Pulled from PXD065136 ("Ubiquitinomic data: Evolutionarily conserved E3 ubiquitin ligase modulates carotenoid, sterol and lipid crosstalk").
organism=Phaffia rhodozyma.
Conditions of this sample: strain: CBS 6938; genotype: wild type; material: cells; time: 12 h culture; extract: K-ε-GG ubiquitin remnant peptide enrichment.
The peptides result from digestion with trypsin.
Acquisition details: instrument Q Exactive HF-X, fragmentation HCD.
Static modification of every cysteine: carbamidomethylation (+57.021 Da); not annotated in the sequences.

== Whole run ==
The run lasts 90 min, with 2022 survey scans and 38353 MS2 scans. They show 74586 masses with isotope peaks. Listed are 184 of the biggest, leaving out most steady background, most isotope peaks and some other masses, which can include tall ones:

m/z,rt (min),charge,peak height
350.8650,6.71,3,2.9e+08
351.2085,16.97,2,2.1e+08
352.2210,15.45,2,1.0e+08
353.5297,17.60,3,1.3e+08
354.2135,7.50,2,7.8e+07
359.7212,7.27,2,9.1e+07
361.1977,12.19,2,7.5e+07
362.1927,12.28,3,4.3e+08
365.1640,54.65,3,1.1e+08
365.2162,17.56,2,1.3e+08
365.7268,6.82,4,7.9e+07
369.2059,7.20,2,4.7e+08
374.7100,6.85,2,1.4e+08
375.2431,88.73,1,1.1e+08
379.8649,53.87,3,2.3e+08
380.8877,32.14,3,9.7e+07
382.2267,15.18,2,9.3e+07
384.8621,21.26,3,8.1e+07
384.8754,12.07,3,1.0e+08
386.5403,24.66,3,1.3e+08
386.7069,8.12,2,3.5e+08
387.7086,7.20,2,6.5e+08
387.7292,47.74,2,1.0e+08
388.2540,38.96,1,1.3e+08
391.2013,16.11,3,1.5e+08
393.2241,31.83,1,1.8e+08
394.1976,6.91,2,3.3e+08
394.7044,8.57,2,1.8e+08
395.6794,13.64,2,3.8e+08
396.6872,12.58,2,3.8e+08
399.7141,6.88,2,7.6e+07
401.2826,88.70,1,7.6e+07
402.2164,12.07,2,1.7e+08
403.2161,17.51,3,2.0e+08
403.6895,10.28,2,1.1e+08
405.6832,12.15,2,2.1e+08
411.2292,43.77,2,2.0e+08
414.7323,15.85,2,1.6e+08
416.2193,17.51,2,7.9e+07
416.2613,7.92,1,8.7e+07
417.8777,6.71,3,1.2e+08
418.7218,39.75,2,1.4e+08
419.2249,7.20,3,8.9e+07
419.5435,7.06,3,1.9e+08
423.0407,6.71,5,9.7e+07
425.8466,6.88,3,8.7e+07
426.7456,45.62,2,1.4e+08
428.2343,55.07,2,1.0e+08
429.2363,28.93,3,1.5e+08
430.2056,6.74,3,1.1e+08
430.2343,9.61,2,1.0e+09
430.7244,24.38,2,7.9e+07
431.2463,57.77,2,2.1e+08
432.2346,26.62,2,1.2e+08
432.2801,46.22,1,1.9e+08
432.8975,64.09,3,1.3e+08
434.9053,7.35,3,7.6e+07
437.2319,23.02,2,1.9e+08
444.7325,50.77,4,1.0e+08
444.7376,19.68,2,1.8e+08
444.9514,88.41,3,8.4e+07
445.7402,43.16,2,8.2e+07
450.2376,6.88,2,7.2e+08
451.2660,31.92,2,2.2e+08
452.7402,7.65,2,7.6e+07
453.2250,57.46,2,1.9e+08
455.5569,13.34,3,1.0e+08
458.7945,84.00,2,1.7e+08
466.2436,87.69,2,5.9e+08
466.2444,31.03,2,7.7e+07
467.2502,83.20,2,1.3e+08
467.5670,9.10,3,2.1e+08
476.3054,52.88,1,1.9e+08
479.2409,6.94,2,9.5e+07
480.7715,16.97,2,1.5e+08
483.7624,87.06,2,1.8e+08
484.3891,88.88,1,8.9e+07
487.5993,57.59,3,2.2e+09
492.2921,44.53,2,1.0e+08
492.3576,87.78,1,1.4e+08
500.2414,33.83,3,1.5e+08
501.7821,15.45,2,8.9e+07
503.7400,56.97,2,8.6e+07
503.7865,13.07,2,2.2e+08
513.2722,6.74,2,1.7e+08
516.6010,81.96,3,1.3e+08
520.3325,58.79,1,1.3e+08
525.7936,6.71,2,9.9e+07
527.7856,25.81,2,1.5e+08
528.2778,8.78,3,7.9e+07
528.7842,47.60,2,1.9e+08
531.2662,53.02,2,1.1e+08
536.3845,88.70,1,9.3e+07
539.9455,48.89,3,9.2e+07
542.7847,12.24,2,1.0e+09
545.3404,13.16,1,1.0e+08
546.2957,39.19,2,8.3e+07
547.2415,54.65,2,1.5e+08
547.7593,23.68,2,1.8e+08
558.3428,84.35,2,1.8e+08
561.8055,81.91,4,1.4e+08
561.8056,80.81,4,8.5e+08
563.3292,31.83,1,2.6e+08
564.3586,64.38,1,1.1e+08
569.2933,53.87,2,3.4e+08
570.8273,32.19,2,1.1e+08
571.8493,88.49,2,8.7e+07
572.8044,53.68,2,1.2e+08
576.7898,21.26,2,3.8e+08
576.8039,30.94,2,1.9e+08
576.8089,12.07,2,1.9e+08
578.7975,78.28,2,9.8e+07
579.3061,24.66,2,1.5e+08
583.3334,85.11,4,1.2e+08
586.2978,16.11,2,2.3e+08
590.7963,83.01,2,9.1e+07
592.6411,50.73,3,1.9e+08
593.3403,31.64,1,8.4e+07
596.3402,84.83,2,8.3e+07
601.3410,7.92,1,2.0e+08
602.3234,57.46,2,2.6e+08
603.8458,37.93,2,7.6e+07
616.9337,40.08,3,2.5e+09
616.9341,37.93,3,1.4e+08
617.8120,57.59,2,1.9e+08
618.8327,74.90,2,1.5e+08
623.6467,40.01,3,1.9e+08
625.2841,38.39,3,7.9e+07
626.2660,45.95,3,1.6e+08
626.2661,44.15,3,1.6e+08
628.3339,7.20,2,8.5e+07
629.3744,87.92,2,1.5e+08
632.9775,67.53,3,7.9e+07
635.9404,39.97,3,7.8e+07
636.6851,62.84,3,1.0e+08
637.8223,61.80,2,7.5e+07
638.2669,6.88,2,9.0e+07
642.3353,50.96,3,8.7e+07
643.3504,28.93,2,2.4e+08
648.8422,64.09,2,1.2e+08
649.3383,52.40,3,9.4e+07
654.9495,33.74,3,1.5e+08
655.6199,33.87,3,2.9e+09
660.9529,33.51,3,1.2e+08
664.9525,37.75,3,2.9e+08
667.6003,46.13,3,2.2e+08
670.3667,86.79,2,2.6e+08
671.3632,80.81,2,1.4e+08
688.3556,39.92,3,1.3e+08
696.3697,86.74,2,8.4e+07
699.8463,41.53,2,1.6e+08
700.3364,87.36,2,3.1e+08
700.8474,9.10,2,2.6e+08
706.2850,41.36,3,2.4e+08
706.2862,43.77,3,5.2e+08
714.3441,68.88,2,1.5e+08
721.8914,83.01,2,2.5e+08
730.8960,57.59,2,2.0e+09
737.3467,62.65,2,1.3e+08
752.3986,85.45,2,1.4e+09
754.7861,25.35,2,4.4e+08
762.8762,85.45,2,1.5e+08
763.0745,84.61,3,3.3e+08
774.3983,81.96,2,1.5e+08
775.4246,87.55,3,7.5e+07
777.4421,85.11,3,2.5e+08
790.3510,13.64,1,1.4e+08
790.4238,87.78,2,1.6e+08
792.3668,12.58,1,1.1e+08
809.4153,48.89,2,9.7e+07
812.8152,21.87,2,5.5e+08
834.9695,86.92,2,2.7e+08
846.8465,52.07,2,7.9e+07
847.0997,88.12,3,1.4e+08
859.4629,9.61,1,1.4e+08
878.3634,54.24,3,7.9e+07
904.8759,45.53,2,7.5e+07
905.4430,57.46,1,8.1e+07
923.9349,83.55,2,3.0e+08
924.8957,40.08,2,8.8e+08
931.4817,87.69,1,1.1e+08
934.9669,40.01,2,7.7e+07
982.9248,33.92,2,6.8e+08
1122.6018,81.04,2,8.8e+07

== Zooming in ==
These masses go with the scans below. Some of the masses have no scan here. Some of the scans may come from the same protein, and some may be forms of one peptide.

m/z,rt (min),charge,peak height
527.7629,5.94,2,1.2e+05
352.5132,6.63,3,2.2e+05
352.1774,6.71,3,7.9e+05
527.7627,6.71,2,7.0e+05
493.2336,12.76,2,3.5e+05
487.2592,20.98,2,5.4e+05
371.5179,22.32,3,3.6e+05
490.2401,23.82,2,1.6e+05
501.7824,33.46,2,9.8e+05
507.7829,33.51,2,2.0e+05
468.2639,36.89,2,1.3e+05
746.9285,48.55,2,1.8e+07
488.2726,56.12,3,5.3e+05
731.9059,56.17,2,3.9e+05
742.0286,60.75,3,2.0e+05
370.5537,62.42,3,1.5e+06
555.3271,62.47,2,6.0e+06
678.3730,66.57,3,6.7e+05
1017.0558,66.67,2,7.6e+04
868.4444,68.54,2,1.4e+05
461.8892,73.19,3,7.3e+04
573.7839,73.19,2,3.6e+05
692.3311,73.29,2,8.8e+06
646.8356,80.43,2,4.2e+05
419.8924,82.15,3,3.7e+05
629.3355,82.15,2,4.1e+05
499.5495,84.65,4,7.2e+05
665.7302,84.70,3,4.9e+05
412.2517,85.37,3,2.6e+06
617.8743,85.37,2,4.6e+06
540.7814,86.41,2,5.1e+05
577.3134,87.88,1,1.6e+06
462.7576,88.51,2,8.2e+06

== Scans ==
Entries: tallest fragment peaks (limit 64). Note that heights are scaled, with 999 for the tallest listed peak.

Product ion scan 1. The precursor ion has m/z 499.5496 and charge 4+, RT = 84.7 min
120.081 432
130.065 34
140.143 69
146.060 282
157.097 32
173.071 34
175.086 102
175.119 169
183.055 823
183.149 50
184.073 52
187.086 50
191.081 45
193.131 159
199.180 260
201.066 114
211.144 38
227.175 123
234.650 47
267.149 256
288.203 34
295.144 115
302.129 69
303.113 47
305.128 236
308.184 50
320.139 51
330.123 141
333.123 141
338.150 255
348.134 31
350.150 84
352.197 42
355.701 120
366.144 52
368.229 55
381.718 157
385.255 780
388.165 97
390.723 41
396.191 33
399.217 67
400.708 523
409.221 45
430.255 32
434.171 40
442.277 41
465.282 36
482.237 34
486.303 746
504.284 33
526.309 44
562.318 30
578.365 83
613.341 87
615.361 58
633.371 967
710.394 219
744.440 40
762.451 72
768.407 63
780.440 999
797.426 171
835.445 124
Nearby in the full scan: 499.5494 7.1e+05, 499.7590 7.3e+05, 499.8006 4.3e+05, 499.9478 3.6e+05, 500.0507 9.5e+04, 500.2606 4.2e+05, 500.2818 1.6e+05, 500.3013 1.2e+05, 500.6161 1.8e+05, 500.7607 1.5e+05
Explained peaks:
175.119	y1
199.180	a2
227.175	b2
355.701	y6(2+)
399.217	y7(2+)
504.284	y9(2+)
526.309	y4
613.341	y5
710.394	y6
797.426	y7
ID: LLLLTHLPSPISPSTIHR
P(correct): 0.90
Protein: Protein farnesyltransferase/geranylgeranyltransferase type-1 subunit alpha (A0A0F7SJU8, Phaffia rhodozyma)

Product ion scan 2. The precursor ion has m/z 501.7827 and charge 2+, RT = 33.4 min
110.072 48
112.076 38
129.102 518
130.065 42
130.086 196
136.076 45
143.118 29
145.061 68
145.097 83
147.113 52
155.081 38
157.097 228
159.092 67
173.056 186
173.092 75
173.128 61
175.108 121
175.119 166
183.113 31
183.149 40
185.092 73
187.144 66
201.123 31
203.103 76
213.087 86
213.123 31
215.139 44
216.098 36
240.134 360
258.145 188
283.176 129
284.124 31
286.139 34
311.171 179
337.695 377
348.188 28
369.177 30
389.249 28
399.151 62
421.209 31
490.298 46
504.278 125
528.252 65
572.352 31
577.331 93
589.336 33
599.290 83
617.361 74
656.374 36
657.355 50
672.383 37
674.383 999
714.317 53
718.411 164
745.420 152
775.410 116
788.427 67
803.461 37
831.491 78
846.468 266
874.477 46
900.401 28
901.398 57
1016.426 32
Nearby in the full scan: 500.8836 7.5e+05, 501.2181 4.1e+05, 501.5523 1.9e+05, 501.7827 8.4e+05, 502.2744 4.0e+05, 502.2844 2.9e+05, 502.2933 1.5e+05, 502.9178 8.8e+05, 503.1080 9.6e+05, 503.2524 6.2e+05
Explained peaks:
129.102	a2
145.097	internal-TA-CO
155.081	internal-TA-H2O
157.097	b2
173.092	internal-TA
173.128	internal-VT-CO
175.119	y1
183.113	internal-VT-H2O
185.092	internal-PS
187.144	internal-TL-CO
201.123	internal-VT
215.139	internal-TL
240.134	b3-H2O
258.145	b3
286.139	internal-PST
311.171	b4-H2O
337.695	y6(2+)
389.249	y3
490.298	y4
577.331	y5
656.374	y6-H2O
657.355	y6-NH3
674.383	y6
745.420	y7
846.468	y8
ID: GVTAPSTLTR
P(correct): 0.99
Protein: Stress-responsive protein Ish1 (A0A0F7SJV2, Phaffia rhodozyma)

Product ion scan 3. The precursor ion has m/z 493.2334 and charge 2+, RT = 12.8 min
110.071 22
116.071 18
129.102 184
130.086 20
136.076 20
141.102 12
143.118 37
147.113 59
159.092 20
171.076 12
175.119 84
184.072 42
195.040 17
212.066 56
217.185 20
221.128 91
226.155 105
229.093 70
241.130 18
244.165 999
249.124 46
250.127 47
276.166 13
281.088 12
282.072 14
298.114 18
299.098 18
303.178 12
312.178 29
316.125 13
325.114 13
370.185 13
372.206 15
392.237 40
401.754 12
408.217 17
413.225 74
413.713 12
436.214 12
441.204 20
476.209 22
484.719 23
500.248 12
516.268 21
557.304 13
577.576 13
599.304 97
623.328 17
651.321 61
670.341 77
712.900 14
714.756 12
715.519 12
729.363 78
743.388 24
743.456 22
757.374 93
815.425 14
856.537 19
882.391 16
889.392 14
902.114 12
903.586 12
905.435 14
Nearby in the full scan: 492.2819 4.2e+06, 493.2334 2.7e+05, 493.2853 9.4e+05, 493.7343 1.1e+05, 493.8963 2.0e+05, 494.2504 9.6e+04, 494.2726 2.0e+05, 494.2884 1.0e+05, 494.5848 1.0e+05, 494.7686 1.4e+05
Explained peaks:
110.071	imm(H)
159.092	imm(W)
175.119	y1
212.066	b2-NH3
229.093	b2
298.114	b3-H2O
299.098	b3-NH3
312.178	y2
316.125	b3
370.185	y6-H2O(2+)
413.225	y3
436.214	y7(2+)
484.719	prec-NH3(2+)
599.304	y4
670.341	y5
757.374	y6
ID: NNSAWTHR
P(correct): 0.99
Protein: Protein farnesyltransferase/geranylgeranyltransferase type-1 subunit alpha (A0A0F7SJU8, Phaffia rhodozyma)

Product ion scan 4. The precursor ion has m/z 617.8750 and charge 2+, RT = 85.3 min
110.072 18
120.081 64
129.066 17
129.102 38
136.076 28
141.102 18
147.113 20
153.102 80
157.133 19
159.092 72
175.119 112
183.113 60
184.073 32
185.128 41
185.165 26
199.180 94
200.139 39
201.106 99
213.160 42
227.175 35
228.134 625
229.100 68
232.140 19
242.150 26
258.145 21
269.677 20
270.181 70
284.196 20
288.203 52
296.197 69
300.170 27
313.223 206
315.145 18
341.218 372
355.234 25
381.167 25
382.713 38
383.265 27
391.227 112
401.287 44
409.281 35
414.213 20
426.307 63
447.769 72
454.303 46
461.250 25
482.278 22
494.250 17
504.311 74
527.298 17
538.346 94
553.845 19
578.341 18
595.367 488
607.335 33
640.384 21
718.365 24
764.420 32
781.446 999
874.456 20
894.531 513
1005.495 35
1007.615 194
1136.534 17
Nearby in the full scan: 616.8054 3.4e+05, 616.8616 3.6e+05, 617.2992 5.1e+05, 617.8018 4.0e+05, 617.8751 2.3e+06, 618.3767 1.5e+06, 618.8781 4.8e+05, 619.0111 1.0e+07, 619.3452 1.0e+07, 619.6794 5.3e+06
Explained peaks:
110.072	imm(H)
129.066	b2
159.092	imm(W)
175.119	y1
185.165	internal-VL-CO
199.180	internal-LI-CO
200.139	a3
213.160	internal-VL
227.175	internal-LI
228.134	b3
270.181	internal-GVL
288.203	y2
300.170	internal-IW
313.223	a4
341.218	b4
381.167	internal-WGH
382.713	y6-NH3(2+)
383.265	internal-GVLI
391.227	y6(2+)
401.287	y3
426.307	a5
447.769	y7(2+)
454.303	b5
494.250	internal-IWGH
504.311	y8(2+)
538.346	y4
553.845	y9(2+)
578.341	y5-NH3
595.367	y5
640.384	b6
764.420	y6-NH3
781.446	y6
894.531	y7
1007.615	y8
ID: AGVLIWGHLLR
P(correct): 0.99
Protein: Molecular chaperone (DnaJ superfamily) (A0A0F7SMA8, Phaffia rhodozyma)

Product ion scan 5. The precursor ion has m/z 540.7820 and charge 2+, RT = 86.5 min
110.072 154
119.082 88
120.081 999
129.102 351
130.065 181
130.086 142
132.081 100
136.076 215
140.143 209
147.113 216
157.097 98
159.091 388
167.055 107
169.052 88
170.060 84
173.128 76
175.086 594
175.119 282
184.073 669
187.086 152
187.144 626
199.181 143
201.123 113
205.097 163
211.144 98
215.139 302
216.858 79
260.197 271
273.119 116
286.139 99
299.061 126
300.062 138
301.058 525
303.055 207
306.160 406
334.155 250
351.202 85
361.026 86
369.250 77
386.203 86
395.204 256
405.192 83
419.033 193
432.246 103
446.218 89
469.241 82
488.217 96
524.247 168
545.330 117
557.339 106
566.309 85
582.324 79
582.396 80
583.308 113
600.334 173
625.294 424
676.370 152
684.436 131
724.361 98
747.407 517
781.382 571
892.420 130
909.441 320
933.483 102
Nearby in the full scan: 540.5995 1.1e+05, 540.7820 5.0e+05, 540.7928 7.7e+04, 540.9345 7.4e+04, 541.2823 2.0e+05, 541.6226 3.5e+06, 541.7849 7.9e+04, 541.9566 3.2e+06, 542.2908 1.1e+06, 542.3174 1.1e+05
Explained peaks:
120.081	imm(F)
129.102	y1-H2O
130.086	y1-NH3
147.113	y1
159.091	imm(W)
260.197	y2
286.139	internal-IGD
306.160	a2
334.155	b2
405.192	b3
432.246	y4
545.330	y5
676.370	y6
747.407	y7
933.483	y8
ID: FWAMIGDIK
P(correct): 0.99
Protein: Molecular chaperone (DnaJ superfamily) (A0A0F7SMA8, Phaffia rhodozyma)

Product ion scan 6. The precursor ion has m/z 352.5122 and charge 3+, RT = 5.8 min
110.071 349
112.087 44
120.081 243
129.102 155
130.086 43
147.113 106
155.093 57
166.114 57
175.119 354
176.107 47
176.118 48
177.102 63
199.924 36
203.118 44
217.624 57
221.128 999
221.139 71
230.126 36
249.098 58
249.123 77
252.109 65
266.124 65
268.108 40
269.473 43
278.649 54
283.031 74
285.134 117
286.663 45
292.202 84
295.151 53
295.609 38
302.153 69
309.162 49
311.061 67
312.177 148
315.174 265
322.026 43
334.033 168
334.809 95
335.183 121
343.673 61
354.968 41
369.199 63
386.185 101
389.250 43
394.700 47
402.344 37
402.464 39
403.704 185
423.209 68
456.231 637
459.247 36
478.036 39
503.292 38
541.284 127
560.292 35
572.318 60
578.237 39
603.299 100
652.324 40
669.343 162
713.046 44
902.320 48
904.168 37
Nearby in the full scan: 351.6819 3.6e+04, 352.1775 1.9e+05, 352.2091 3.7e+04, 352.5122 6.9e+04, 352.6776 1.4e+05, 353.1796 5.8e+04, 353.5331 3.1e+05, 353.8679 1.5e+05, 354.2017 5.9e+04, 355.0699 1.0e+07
Explained peaks:
110.071	imm(H)
112.087	imm(R-NH3)
120.081	imm(F)
175.119	y1
221.128	a2
249.123	b2
266.124	internal-HQ
269.473	y6(3+)
285.134	internal-FH
295.151	y2-NH3
312.177	y2
386.185	b3
394.700	y6-H2O(2+)
403.704	y6(2+)
423.209	y3-NH3
541.284	y4
669.343	y5
ID: TFHQTQHR as its M+1 isotope
P(correct): 0.99
Protein: Kinetochore protein nuf2 (A0A0F7SPC7, Phaffia rhodozyma)

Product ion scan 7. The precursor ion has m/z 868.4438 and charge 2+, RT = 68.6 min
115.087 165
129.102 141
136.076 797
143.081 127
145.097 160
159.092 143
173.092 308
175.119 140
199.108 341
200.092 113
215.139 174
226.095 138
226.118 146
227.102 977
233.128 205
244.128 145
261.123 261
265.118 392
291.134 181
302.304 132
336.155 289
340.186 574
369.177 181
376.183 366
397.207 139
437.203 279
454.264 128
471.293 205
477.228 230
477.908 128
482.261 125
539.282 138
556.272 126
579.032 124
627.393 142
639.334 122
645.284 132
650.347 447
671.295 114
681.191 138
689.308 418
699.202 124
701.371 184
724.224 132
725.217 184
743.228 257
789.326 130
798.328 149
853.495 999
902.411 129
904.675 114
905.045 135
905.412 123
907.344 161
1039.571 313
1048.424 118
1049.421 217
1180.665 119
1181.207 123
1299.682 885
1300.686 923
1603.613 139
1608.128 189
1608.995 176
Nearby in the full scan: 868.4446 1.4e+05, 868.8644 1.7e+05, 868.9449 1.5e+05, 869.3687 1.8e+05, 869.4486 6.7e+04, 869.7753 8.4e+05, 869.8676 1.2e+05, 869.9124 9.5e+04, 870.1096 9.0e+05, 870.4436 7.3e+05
Explained peaks:
129.102	y1-H2O
136.076	imm(Y)
145.097	a2
159.092	imm(W)
173.092	b2
336.155	b3
437.203	b4
627.393	y5
650.347	y10(2+)
853.495	y7
1039.571	y8
1299.682	y10
1300.686	y10 M+1
ID: TAYTPYWPENRPLK
P(correct): 0.85
Protein: Molecular chaperone (DnaJ superfamily) (A0A0F7SMA8, Phaffia rhodozyma)

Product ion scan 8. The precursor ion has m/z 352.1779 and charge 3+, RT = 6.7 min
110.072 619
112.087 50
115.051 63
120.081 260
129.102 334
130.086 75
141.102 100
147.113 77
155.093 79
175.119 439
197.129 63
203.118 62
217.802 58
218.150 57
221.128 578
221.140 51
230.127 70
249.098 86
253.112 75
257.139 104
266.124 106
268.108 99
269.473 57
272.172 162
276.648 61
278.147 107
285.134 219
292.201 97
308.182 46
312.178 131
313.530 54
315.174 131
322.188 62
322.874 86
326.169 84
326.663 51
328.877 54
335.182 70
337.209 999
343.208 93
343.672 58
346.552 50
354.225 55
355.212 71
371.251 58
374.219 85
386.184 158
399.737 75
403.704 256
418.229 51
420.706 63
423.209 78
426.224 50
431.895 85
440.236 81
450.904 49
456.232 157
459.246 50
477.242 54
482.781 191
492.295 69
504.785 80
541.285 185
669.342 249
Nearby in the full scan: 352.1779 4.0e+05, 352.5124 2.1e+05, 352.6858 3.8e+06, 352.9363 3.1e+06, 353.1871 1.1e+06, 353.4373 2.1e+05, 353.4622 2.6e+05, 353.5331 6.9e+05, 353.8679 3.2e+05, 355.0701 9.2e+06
Explained peaks:
110.072	imm(H)
112.087	imm(R-NH3)
120.081	imm(F)
175.119	y1
221.128	a2
269.473	y6(3+)
312.178	y2
326.169	y5-H2O(2+)
326.663	y5-NH3(2+)
386.184	b3
403.704	y6(2+)
423.209	y3-NH3
440.236	y3
477.242	y7(2+)
541.285	y4
669.342	y5
ID: TFHQTQHR
P(correct): 0.99
Protein: Kinetochore protein nuf2 (A0A0F7SPC7, Phaffia rhodozyma)

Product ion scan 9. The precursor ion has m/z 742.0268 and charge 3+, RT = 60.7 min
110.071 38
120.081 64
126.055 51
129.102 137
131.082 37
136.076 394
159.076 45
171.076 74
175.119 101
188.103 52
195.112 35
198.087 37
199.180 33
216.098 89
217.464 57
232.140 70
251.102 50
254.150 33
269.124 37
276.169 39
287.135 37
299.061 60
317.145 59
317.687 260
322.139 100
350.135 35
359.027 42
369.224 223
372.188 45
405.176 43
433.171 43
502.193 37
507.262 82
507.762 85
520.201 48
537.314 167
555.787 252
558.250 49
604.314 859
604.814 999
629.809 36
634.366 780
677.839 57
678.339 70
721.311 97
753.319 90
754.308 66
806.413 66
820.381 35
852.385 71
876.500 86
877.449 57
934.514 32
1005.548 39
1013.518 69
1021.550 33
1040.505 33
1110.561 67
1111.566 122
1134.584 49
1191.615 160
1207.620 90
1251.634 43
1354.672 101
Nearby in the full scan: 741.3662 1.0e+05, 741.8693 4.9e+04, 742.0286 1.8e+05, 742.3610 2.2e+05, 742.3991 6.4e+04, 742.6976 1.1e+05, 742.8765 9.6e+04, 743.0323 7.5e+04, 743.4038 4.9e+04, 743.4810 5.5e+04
Explained peaks:
131.082	internal-SA-CO
136.076	imm(Y)
159.076	internal-SA
175.119	y1
188.103	a2
195.112	internal-PP
198.087	b2-H2O
216.098	b2
251.102	internal-YS
269.124	b3-H2O
287.135	b3
317.687	y6(2+)
322.139	internal-SAY
350.135	internal-YGE
369.224	y3
372.188	internal-EK[GG]
433.171	b4-NH3
520.201	b5-NH3
537.314	y5
558.250	internal-GEEK[GG]
634.366	y6
677.839	y11(2+)
678.339	y11(2+) M+1
753.319	b7-H2O
754.308	b7-NH3
852.385	b8-H2O
876.500	y7
1005.548	y8
1134.584	y9
1191.615	y10
1354.672	y11
ID: QSAYSYAVYGEEK[GG]PPAPPR
P(correct): 0.99
Protein: Immunoglobulin-like fold (A0A0F7SH54, Phaffia rhodozyma)

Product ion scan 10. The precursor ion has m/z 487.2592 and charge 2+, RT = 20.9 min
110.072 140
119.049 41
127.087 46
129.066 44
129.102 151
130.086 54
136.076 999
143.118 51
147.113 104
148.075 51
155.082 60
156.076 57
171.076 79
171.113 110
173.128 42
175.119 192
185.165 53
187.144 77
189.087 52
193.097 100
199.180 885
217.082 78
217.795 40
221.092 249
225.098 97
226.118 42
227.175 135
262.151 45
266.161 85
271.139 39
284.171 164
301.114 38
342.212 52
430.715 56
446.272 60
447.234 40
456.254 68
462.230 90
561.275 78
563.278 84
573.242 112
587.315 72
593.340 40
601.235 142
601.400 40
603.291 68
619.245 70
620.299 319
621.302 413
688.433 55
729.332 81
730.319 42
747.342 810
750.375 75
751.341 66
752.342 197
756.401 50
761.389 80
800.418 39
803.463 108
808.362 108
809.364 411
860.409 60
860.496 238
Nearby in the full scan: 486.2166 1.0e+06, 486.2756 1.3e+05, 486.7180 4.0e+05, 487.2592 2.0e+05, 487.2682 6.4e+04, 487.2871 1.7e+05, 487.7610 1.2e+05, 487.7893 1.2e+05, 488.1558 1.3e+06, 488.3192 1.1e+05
Explained peaks:
110.072	imm(H)
129.102	y1-H2O
130.086	y1-NH3
136.076	imm(Y)
143.118	internal-IG-CO
147.113	y1
171.113	internal-IG
199.180	a2
227.175	b2
266.161	y2-H2O
284.171	y2
301.114	internal-GEN
430.715	y7(2+)
447.234	y3
561.275	y4
729.332	y6-H2O
730.319	y6-NH3
747.342	y6
ID: LIGENYHK
P(correct): 0.99
Protein: Stress-responsive protein Ish1 (A0A0F7SJV2, Phaffia rhodozyma)
Likely co-fragmented peptide: YGMGTSAER, charge 2, m/z 486.22; its peaks: y1 175.119, b2 221.092, y4 462.230, y5 563.278, y6 620.299, y7 751.341, y8 808.362

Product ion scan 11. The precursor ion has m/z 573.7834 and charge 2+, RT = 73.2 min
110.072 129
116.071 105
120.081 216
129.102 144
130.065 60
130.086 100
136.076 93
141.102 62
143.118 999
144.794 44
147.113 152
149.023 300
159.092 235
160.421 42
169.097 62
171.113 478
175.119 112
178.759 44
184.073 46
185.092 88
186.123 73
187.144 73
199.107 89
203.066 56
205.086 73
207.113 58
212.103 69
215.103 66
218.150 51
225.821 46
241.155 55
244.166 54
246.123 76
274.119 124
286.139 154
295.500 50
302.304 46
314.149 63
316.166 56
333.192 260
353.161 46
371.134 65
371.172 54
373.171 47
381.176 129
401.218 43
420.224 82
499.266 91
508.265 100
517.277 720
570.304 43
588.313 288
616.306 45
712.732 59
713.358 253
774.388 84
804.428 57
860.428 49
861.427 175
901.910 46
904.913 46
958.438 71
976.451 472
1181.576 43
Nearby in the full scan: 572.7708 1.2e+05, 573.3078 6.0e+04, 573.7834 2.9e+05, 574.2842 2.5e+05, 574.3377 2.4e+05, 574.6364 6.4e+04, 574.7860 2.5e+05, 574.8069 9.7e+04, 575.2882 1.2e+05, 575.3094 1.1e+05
Explained peaks:
129.102	y1-H2O
130.086	y1-NH3
141.102	internal-AP-CO
143.118	a2
147.113	y1
159.092	imm(W)
169.097	internal-AP
171.113	b2
185.092	internal-PS
203.066	internal-DS
215.103	internal-VD
246.123	internal-SW-CO
274.119	internal-SW
286.139	b3
316.166	y2-NH3
333.192	y2
353.161	internal-PSW-H2O
371.172	internal-PSW
373.171	b4
420.224	y3
499.266	y4-H2O
517.277	y4
570.304	y5-H2O
588.313	y5
774.388	y6
861.427	y7
958.438	y8-H2O
976.451	y8
ID: AVDSWAPSWK
P(correct): 0.99
Protein: Stress-responsive protein Ish1 (A0A0F7SJV2, Phaffia rhodozyma)

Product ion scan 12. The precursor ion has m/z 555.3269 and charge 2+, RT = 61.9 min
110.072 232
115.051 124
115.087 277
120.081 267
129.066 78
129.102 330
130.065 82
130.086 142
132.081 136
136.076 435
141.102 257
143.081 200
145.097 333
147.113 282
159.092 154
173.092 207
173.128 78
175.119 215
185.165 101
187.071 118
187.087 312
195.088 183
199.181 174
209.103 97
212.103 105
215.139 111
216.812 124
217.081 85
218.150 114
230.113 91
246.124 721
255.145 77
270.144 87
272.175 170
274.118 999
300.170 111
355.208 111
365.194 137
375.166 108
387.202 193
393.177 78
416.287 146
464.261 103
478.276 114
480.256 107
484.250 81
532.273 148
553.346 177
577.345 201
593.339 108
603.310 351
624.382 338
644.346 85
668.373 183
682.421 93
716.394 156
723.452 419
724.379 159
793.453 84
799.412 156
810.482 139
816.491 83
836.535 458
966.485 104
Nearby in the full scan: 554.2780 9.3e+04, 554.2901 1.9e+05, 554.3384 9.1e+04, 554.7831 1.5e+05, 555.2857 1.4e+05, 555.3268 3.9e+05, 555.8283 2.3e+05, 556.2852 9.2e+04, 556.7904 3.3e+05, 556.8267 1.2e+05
Explained peaks:
110.072	imm(H)
129.102	y1-H2O
130.086	y1-NH3
147.113	y1
159.092	imm(W)
246.124	a2
274.118	b2
365.194	internal-VAHG
387.202	b3
416.287	y4
553.346	y5
624.382	y6
723.452	y7
836.535	y8
ID: SWLVAHGVIK
P(correct): 0.99
Protein: Stress-responsive protein Ish1 (A0A0F7SJV2, Phaffia rhodozyma)

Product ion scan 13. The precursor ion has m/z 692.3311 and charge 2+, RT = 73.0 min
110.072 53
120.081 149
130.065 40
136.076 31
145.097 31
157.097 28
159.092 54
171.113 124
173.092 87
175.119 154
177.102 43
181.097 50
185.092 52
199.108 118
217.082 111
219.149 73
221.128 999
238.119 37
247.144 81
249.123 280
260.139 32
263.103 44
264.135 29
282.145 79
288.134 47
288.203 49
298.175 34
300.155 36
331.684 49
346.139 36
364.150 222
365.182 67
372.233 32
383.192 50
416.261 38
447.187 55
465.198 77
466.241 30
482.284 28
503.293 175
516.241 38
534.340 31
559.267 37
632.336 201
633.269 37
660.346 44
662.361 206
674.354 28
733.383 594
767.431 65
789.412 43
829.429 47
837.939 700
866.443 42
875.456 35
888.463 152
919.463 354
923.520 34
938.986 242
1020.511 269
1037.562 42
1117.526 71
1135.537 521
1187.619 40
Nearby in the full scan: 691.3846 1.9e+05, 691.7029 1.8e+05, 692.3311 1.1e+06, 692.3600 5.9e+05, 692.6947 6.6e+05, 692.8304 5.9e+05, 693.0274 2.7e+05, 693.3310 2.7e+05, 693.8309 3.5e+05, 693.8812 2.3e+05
Explained peaks:
120.081	imm(F)
159.092	imm(W)
175.119	y1
217.082	internal-DT
221.128	a2
249.123	b2
260.139	internal-TW-CO
263.103	internal-FD
288.134	internal-TW
288.203	y2
346.139	b3-H2O
364.150	b3
416.261	y3
447.187	b4-H2O
465.198	b4
503.293	y4
559.267	y9-H2O(2+)
632.336	y5
633.269	b5-H2O
733.383	y6
919.463	y7
1020.511	y8
1117.526	y9-H2O
1135.537	y9
ID: TFDTWTESQLR
P(correct): 0.99
Protein: Stress-responsive protein Ish1 (A0A0F7SJV2, Phaffia rhodozyma)
Likely co-fragmented peptide: VFVNGVWVGIHR, charge 2, m/z 691.89; its peaks: b2 247.144, y4 482.284, y6 767.431, y8 923.520, y9 1037.562

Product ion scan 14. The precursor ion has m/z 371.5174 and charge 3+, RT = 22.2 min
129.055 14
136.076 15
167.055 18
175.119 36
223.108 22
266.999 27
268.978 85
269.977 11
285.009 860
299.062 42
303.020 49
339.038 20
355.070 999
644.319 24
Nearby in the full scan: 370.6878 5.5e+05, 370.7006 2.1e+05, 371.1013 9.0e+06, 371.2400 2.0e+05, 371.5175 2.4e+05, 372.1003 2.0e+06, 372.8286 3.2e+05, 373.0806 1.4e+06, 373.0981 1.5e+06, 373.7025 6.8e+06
Explained peaks: nothing assigned
ID: none found

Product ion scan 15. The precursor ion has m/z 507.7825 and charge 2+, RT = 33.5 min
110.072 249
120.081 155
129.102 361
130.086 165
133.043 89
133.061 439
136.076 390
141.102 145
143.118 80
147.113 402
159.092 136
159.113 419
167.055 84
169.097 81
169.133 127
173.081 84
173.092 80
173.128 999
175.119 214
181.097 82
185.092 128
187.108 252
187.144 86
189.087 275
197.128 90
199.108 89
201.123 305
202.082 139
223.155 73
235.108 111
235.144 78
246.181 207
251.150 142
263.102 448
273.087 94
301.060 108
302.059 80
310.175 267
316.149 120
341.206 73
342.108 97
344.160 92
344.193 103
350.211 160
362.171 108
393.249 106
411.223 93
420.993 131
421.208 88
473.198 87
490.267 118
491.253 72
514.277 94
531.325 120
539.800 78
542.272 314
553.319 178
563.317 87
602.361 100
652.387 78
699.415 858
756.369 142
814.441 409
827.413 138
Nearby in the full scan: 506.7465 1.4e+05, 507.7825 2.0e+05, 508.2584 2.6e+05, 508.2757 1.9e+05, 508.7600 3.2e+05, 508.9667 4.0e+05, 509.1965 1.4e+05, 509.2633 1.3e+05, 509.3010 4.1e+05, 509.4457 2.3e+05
Explained peaks:
173.128	a2
175.119	y1
201.123	b2
316.149	b3
341.206	y7-H2O(2+)
350.211	y7(2+)
531.325	y5
602.361	y6
699.415	y7
814.441	y8
ID: TVDPATGVVR
P(correct): 0.99
Protein: Predicted member of the intramitochondrial sorting protein family (A0A0F7SIX9, Phaffia rhodozyma)

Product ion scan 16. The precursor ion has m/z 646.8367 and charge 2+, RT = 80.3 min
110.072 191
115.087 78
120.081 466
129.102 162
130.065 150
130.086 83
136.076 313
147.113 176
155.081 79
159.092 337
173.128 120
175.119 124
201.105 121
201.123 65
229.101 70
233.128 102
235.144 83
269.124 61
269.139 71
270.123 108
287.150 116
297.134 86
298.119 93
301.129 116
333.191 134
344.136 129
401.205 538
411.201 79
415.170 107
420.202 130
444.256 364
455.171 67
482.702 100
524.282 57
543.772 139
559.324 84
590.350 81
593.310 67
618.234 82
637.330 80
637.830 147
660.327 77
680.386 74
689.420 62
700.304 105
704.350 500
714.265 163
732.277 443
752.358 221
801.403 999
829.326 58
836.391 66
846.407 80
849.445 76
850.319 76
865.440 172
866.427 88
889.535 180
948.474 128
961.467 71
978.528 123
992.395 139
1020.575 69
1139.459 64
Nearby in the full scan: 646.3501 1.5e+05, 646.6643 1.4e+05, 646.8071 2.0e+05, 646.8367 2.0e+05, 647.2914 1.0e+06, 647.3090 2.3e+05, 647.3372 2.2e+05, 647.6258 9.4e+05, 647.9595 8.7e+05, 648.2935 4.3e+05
Explained peaks:
129.102	y1-H2O
130.086	y1-NH3
136.076	imm(Y)
147.113	y1
159.092	imm(W)
287.150	a2
297.134	b2-H2O
298.119	b2-NH3
411.201	b3-NH3
524.282	b4-NH3
637.330	y5
637.830	prec-H2O(2+)
752.358	y6
865.440	y7
978.528	y8
ID: QWLIDNNYVK
P(correct): 0.99
Protein: Stress-responsive protein Ish1 (A0A0F7SJV2, Phaffia rhodozyma)
Likely co-fragmented peptide: EGMHYNPYFPGGGIGMGR, charge 3, m/z 647.29; its peaks: y1 175.119, y4 420.202, b4 455.171, b5 618.234, y8 704.350, b6 732.277, y9 801.403, b7 829.326, y10 948.474, b8 992.395, b9 1139.459

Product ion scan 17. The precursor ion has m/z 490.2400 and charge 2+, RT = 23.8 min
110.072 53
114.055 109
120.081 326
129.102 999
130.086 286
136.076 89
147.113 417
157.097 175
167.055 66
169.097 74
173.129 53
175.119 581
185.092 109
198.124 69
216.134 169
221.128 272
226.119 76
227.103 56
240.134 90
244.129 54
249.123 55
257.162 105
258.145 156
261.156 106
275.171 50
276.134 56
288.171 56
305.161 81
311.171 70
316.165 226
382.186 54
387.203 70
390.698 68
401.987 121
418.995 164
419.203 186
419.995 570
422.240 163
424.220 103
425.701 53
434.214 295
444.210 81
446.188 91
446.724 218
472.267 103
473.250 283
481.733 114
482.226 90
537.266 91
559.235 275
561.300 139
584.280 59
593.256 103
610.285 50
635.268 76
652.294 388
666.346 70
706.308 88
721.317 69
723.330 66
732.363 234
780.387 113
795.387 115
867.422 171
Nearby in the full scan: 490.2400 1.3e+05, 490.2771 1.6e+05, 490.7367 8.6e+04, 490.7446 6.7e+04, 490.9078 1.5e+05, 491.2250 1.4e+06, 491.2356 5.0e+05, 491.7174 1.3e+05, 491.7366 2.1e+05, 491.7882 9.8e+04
Explained peaks:
129.102	y1-H2O
130.086	y1-NH3
136.076	imm(Y)
147.113	y1
157.097	a2
185.092	b2
244.129	y2-NH3
261.156	y2
424.220	y3
446.724	y7(2+)
666.346	y5
795.387	y6
ID: SPEEIYNK
P(correct): 0.99
Protein: Stress-responsive protein Ish1 (A0A0F7SJV2, Phaffia rhodozyma)

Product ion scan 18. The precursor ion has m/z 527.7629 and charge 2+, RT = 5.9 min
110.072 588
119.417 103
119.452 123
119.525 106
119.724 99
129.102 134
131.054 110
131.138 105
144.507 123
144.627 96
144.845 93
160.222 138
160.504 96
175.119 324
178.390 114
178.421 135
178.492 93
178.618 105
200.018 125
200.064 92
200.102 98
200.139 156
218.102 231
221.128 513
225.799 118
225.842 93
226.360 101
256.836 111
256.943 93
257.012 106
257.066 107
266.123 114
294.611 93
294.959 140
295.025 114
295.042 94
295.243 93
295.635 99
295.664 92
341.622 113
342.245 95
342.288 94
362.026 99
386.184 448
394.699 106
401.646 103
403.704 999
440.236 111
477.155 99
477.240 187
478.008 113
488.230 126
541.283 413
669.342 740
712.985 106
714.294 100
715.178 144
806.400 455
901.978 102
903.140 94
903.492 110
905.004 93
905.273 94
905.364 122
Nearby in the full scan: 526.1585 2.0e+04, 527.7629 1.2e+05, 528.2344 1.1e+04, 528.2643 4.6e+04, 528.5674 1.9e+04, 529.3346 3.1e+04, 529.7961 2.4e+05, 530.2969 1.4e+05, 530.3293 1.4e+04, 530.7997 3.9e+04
The same neutral mass as scan 8, at another charge. Shared peaks include scan 8's b3, y1, y3, y4, y5, y6(2+) and y7(2+).
Explained peaks:
110.072	imm(H)
175.119	y1
221.128	a2
266.123	internal-HQ
386.184	b3
394.699	y6-H2O(2+)
403.704	y6(2+)
440.236	y3
477.240	y7(2+)
541.283	y4
669.342	y5
806.400	y6
ID: TFHQTQHR
P(correct): 0.99
Protein: Kinetochore protein nuf2 (A0A0F7SPC7, Phaffia rhodozyma)

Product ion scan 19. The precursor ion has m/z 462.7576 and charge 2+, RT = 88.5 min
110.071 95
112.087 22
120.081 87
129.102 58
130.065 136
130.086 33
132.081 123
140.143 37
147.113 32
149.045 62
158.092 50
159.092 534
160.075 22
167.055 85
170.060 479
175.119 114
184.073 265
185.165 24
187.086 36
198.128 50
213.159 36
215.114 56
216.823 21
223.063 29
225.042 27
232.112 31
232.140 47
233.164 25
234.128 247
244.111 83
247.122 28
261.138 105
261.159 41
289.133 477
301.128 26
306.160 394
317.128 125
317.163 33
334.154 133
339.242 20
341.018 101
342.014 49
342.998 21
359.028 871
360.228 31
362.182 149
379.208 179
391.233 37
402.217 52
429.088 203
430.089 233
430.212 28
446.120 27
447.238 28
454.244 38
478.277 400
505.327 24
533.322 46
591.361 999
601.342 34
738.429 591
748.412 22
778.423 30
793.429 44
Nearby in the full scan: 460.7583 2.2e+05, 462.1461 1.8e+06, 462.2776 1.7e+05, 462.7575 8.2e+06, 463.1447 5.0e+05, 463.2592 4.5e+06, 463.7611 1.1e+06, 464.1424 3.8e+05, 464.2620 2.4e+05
Explained peaks:
112.087	imm(R-NH3)
120.081	imm(F)
158.092	y1-NH3
159.092	imm(W)
175.119	y1
185.165	internal-LV-CO
213.159	internal-LV
215.114	y2-NH3
232.140	y2
233.164	internal-FL-CO
261.159	internal-FL
306.160	a2
334.154	b2
360.228	internal-FLV
362.182	y3-NH3
379.208	y3
447.238	b3
454.244	prec-NH3(2+)
478.277	y4
591.361	y5
738.429	y6
ID: WFLVFGR
P(correct): 0.99
Protein: Protein farnesyltransferase/geranylgeranyltransferase type-1 subunit alpha (A0A0F7SJU8, Phaffia rhodozyma)

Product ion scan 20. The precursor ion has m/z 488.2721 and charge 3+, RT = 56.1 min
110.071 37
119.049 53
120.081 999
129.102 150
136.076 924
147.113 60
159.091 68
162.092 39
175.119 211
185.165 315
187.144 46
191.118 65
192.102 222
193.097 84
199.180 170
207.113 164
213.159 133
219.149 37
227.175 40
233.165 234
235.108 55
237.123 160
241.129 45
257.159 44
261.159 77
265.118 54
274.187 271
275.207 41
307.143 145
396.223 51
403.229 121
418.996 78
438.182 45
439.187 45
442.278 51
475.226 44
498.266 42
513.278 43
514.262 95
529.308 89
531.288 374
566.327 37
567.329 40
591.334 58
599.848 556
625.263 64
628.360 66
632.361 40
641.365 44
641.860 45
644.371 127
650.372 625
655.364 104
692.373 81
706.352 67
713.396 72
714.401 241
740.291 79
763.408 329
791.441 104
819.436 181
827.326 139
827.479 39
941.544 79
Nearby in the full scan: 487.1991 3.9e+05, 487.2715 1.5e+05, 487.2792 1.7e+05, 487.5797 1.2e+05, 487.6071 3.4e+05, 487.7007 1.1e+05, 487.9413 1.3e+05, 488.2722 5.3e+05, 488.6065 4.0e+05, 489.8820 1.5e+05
Explained peaks:
136.076	imm(Y)
175.119	y1
199.180	internal-LL-CO
227.175	internal-LL
237.123	a2
257.159	y2-NH3
265.118	b2
274.187	y2
403.229	y3
513.278	y4-H2O
514.262	y4-NH3
531.288	y4
591.334	y10-NH3(2+)
599.848	y10(2+)
641.365	y11-H2O(2+)
641.860	y11-NH3(2+)
644.371	y5
650.372	y11(2+)
706.352	b6
791.441	a7
819.436	b7
941.544	y8
ID: YTTRPSLLQEVR
P(correct): 0.99
Protein: Stress-responsive protein Ish1 (A0A0F7SJV2, Phaffia rhodozyma)

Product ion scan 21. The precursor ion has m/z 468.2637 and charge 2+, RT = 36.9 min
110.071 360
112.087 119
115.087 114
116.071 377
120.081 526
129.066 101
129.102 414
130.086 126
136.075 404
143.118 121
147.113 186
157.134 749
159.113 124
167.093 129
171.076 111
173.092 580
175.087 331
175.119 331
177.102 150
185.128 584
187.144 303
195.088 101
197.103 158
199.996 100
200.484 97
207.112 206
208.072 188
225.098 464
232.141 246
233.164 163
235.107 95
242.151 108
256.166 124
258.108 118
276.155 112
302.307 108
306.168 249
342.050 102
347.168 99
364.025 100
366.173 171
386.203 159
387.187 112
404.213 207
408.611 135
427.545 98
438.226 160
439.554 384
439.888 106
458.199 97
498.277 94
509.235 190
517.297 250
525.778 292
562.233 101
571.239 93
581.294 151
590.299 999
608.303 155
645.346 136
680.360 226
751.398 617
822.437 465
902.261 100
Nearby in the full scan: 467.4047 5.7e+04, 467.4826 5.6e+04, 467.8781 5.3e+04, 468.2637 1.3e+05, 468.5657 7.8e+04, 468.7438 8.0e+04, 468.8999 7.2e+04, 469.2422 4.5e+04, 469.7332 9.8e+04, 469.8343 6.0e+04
Explained peaks:
129.102	y1-H2O
130.086	y1-NH3
136.075	imm(Y)
147.113	y1
157.134	a2
185.128	b2
256.166	b3
276.155	y2
386.203	y3-H2O
387.187	y3-NH3
404.213	y3
517.297	y4
680.360	y5
751.398	y6
822.437	y7
ID: LAAYLQEK
P(correct): 0.99
Protein: Stress-responsive protein Ish1 (A0A0F7SJV2, Phaffia rhodozyma)

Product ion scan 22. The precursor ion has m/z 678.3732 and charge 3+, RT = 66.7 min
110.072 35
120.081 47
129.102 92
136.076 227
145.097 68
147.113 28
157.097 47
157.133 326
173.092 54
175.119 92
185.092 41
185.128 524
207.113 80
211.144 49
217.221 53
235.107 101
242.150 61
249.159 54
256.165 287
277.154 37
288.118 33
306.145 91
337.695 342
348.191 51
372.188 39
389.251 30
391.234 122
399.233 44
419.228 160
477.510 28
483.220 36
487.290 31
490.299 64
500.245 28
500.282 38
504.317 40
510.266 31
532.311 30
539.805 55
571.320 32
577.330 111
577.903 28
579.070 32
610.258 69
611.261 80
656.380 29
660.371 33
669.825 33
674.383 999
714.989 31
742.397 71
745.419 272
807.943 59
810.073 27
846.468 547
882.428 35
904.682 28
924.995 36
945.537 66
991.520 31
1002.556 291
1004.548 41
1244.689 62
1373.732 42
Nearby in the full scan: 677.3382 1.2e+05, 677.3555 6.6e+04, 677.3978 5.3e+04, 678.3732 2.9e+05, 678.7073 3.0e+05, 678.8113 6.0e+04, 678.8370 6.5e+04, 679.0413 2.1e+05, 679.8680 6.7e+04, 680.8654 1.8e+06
Compared with scan 2, this peptide measures about 1030.55 Da heavier. Recurring here: that scan's y1, y3, y4, y5, y6, y6(2+), y7 and y8.
Explained peaks:
129.102	internal-GV-CO
136.076	imm(Y)
145.097	internal-TA-CO
157.097	internal-GV
157.133	a2
173.092	internal-TA
175.119	y1
185.092	internal-PS
185.128	b2
207.113	internal-AY-CO
235.107	internal-AY
242.150	internal-LQ
249.159	internal-YL-CO
256.165	b3
277.154	internal-YL
306.145	internal-AAY
337.695	y6(2+)
348.191	internal-AYL
372.188	internal-EK[GG]
389.251	y3
391.234	a4
399.233	internal-K[GG]GV
419.228	b4
490.299	y4
500.245	internal-QEK[GG]
500.282	internal-K[GG]GVT
504.317	a5
532.311	b5
577.330	y5
660.371	b6
674.383	y6
742.397	y13-H2O(2+)
745.419	y7
807.943	y14(2+)
846.468	y8
924.995	y16(2+)
945.537	y9
1002.556	y10
1244.689	y11
1373.732	y12
ID: LAAYLQEK[GG]GVTAPSTLTR
P(correct): 0.99
Protein: Stress-responsive protein Ish1 (A0A0F7SJV2, Phaffia rhodozyma)

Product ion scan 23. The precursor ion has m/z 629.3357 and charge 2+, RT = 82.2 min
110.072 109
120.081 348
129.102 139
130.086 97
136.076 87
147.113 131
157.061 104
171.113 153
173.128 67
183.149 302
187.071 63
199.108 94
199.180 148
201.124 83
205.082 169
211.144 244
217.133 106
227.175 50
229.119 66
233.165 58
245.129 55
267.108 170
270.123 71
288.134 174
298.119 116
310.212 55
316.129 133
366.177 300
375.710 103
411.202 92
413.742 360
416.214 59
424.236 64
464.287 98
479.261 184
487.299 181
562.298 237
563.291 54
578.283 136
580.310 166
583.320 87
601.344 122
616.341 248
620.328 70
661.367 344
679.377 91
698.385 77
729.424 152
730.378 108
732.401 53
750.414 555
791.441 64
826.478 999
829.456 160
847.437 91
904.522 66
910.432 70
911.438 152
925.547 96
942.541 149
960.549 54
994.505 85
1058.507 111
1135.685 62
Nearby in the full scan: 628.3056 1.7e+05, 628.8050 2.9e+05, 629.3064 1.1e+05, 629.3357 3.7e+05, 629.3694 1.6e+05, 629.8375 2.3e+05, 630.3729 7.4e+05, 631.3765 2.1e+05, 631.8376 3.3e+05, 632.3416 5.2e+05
Explained peaks:
110.072	imm(H)
120.081	imm(F)
129.102	y1-H2O
130.086	y1-NH3
147.113	y1
288.134	a2
298.119	b2-H2O
316.129	b2
366.177	internal-VEH
411.202	b3-H2O
464.287	y4
479.261	internal-LVEH
601.344	y5
620.328	prec-H2O(2+)
829.456	y7
942.541	y8
ID: EWLVEHGFLK
P(correct): 0.99
Protein: Stress-responsive protein Ish1 (A0A0F7SJV2, Phaffia rhodozyma)

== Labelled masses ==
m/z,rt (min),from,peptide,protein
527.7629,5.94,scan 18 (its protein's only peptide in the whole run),TFHQTQHR,Kinetochore protein nuf2 (A0A0F7SPC7) (rests on one peptide)
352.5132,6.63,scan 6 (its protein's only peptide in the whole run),TFHQTQHR as its M+1 isotope,Kinetochore protein nuf2 (A0A0F7SPC7) (rests on one peptide)
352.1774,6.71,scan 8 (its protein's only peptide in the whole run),TFHQTQHR,Kinetochore protein nuf2 (A0A0F7SPC7) (rests on one peptide)
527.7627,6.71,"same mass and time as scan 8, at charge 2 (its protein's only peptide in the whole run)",TFHQTQHR,Kinetochore protein nuf2 (A0A0F7SPC7) (rests on one peptide)
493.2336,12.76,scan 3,NNSAWTHR,Protein farnesyltransferase/geranylgeranyltransferase type-1 subunit alpha (A0A0F7SJU8)
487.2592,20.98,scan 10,LIGENYHK,Stress-responsive protein Ish1 (A0A0F7SJV2)
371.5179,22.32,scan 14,unlabelled,-
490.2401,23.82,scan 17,SPEEIYNK,Stress-responsive protein Ish1 (A0A0F7SJV2)
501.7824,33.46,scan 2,GVTAPSTLTR,Stress-responsive protein Ish1 (A0A0F7SJV2)
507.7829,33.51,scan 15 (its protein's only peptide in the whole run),TVDPATGVVR,Predicted member of the intramitochondrial sorting protein family (A0A0F7SIX9) (rests on one peptide)
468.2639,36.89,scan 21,LAAYLQEK,Stress-responsive protein Ish1 (A0A0F7SJV2)
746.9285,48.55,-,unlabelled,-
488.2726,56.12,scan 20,YTTRPSLLQEVR,Stress-responsive protein Ish1 (A0A0F7SJV2)
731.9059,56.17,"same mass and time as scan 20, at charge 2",YTTRPSLLQEVR,Stress-responsive protein Ish1 (A0A0F7SJV2)
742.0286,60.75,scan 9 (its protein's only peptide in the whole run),QSAYSYAVYGEEK[GG]PPAPPR,Immunoglobulin-like fold (A0A0F7SH54) (rests on one peptide)
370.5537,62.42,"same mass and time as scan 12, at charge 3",SWLVAHGVIK,Stress-responsive protein Ish1 (A0A0F7SJV2)
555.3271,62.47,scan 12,SWLVAHGVIK,Stress-responsive protein Ish1 (A0A0F7SJV2)
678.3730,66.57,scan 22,LAAYLQEK[GG]GVTAPSTLTR,Stress-responsive protein Ish1 (A0A0F7SJV2)
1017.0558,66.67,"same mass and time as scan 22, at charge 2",LAAYLQEK[GG]GVTAPSTLTR,Stress-responsive protein Ish1 (A0A0F7SJV2)
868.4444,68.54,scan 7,TAYTPYWPENRPLK,Molecular chaperone (DnaJ superfamily) (A0A0F7SMA8)
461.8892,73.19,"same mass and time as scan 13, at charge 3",TFDTWTESQLR,Stress-responsive protein Ish1 (A0A0F7SJV2)
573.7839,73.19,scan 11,AVDSWAPSWK,Stress-responsive protein Ish1 (A0A0F7SJV2)
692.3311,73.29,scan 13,TFDTWTESQLR,Stress-responsive protein Ish1 (A0A0F7SJV2)
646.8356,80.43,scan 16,QWLIDNNYVK,Stress-responsive protein Ish1 (A0A0F7SJV2)
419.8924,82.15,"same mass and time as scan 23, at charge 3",EWLVEHGFLK,Stress-responsive protein Ish1 (A0A0F7SJV2)
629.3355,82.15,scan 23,EWLVEHGFLK,Stress-responsive protein Ish1 (A0A0F7SJV2)
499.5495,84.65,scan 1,LLLLTHLPSPISPSTIHR,Protein farnesyltransferase/geranylgeranyltransferase type-1 subunit alpha (A0A0F7SJU8)
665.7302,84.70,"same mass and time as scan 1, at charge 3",LLLLTHLPSPISPSTIHR,Protein farnesyltransferase/geranylgeranyltransferase type-1 subunit alpha (A0A0F7SJU8)
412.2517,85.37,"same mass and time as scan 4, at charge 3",AGVLIWGHLLR,Molecular chaperone (DnaJ superfamily) (A0A0F7SMA8)
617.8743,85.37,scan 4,AGVLIWGHLLR,Molecular chaperone (DnaJ superfamily) (A0A0F7SMA8)
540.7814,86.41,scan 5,FWAMIGDIK,Molecular chaperone (DnaJ superfamily) (A0A0F7SMA8)
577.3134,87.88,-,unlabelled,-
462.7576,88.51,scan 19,WFLVFGR,Protein farnesyltransferase/geranylgeranyltransferase type-1 subunit alpha (A0A0F7SJU8)

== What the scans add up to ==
- Scans 1, 3 and 19: 3 peptides of Protein farnesyltransferase/geranylgeranyltransferase type-1 subunit alpha (A0A0F7SJU8, Phaffia rhodozyma). These scans cover residues 113-130 and 220-234 of its 363 residues.
- Scans 2, 10, 11, 12, 13, 16, 17, 20, 21, 22 and 23: 11 peptides of Stress-responsive protein Ish1 (A0A0F7SJV2, Phaffia rhodozyma). These scans cover residues 39-56, 92-102, 323-332, 368-377, 390-407, 413-422, 472-483 and 528-535 of its 668 residues.
- Scans 4, 5 and 7: 3 peptides of Molecular chaperone (DnaJ superfamily) (A0A0F7SMA8, Phaffia rhodozyma). These scans cover residues 333-343 and 549-571 of its 704 residues.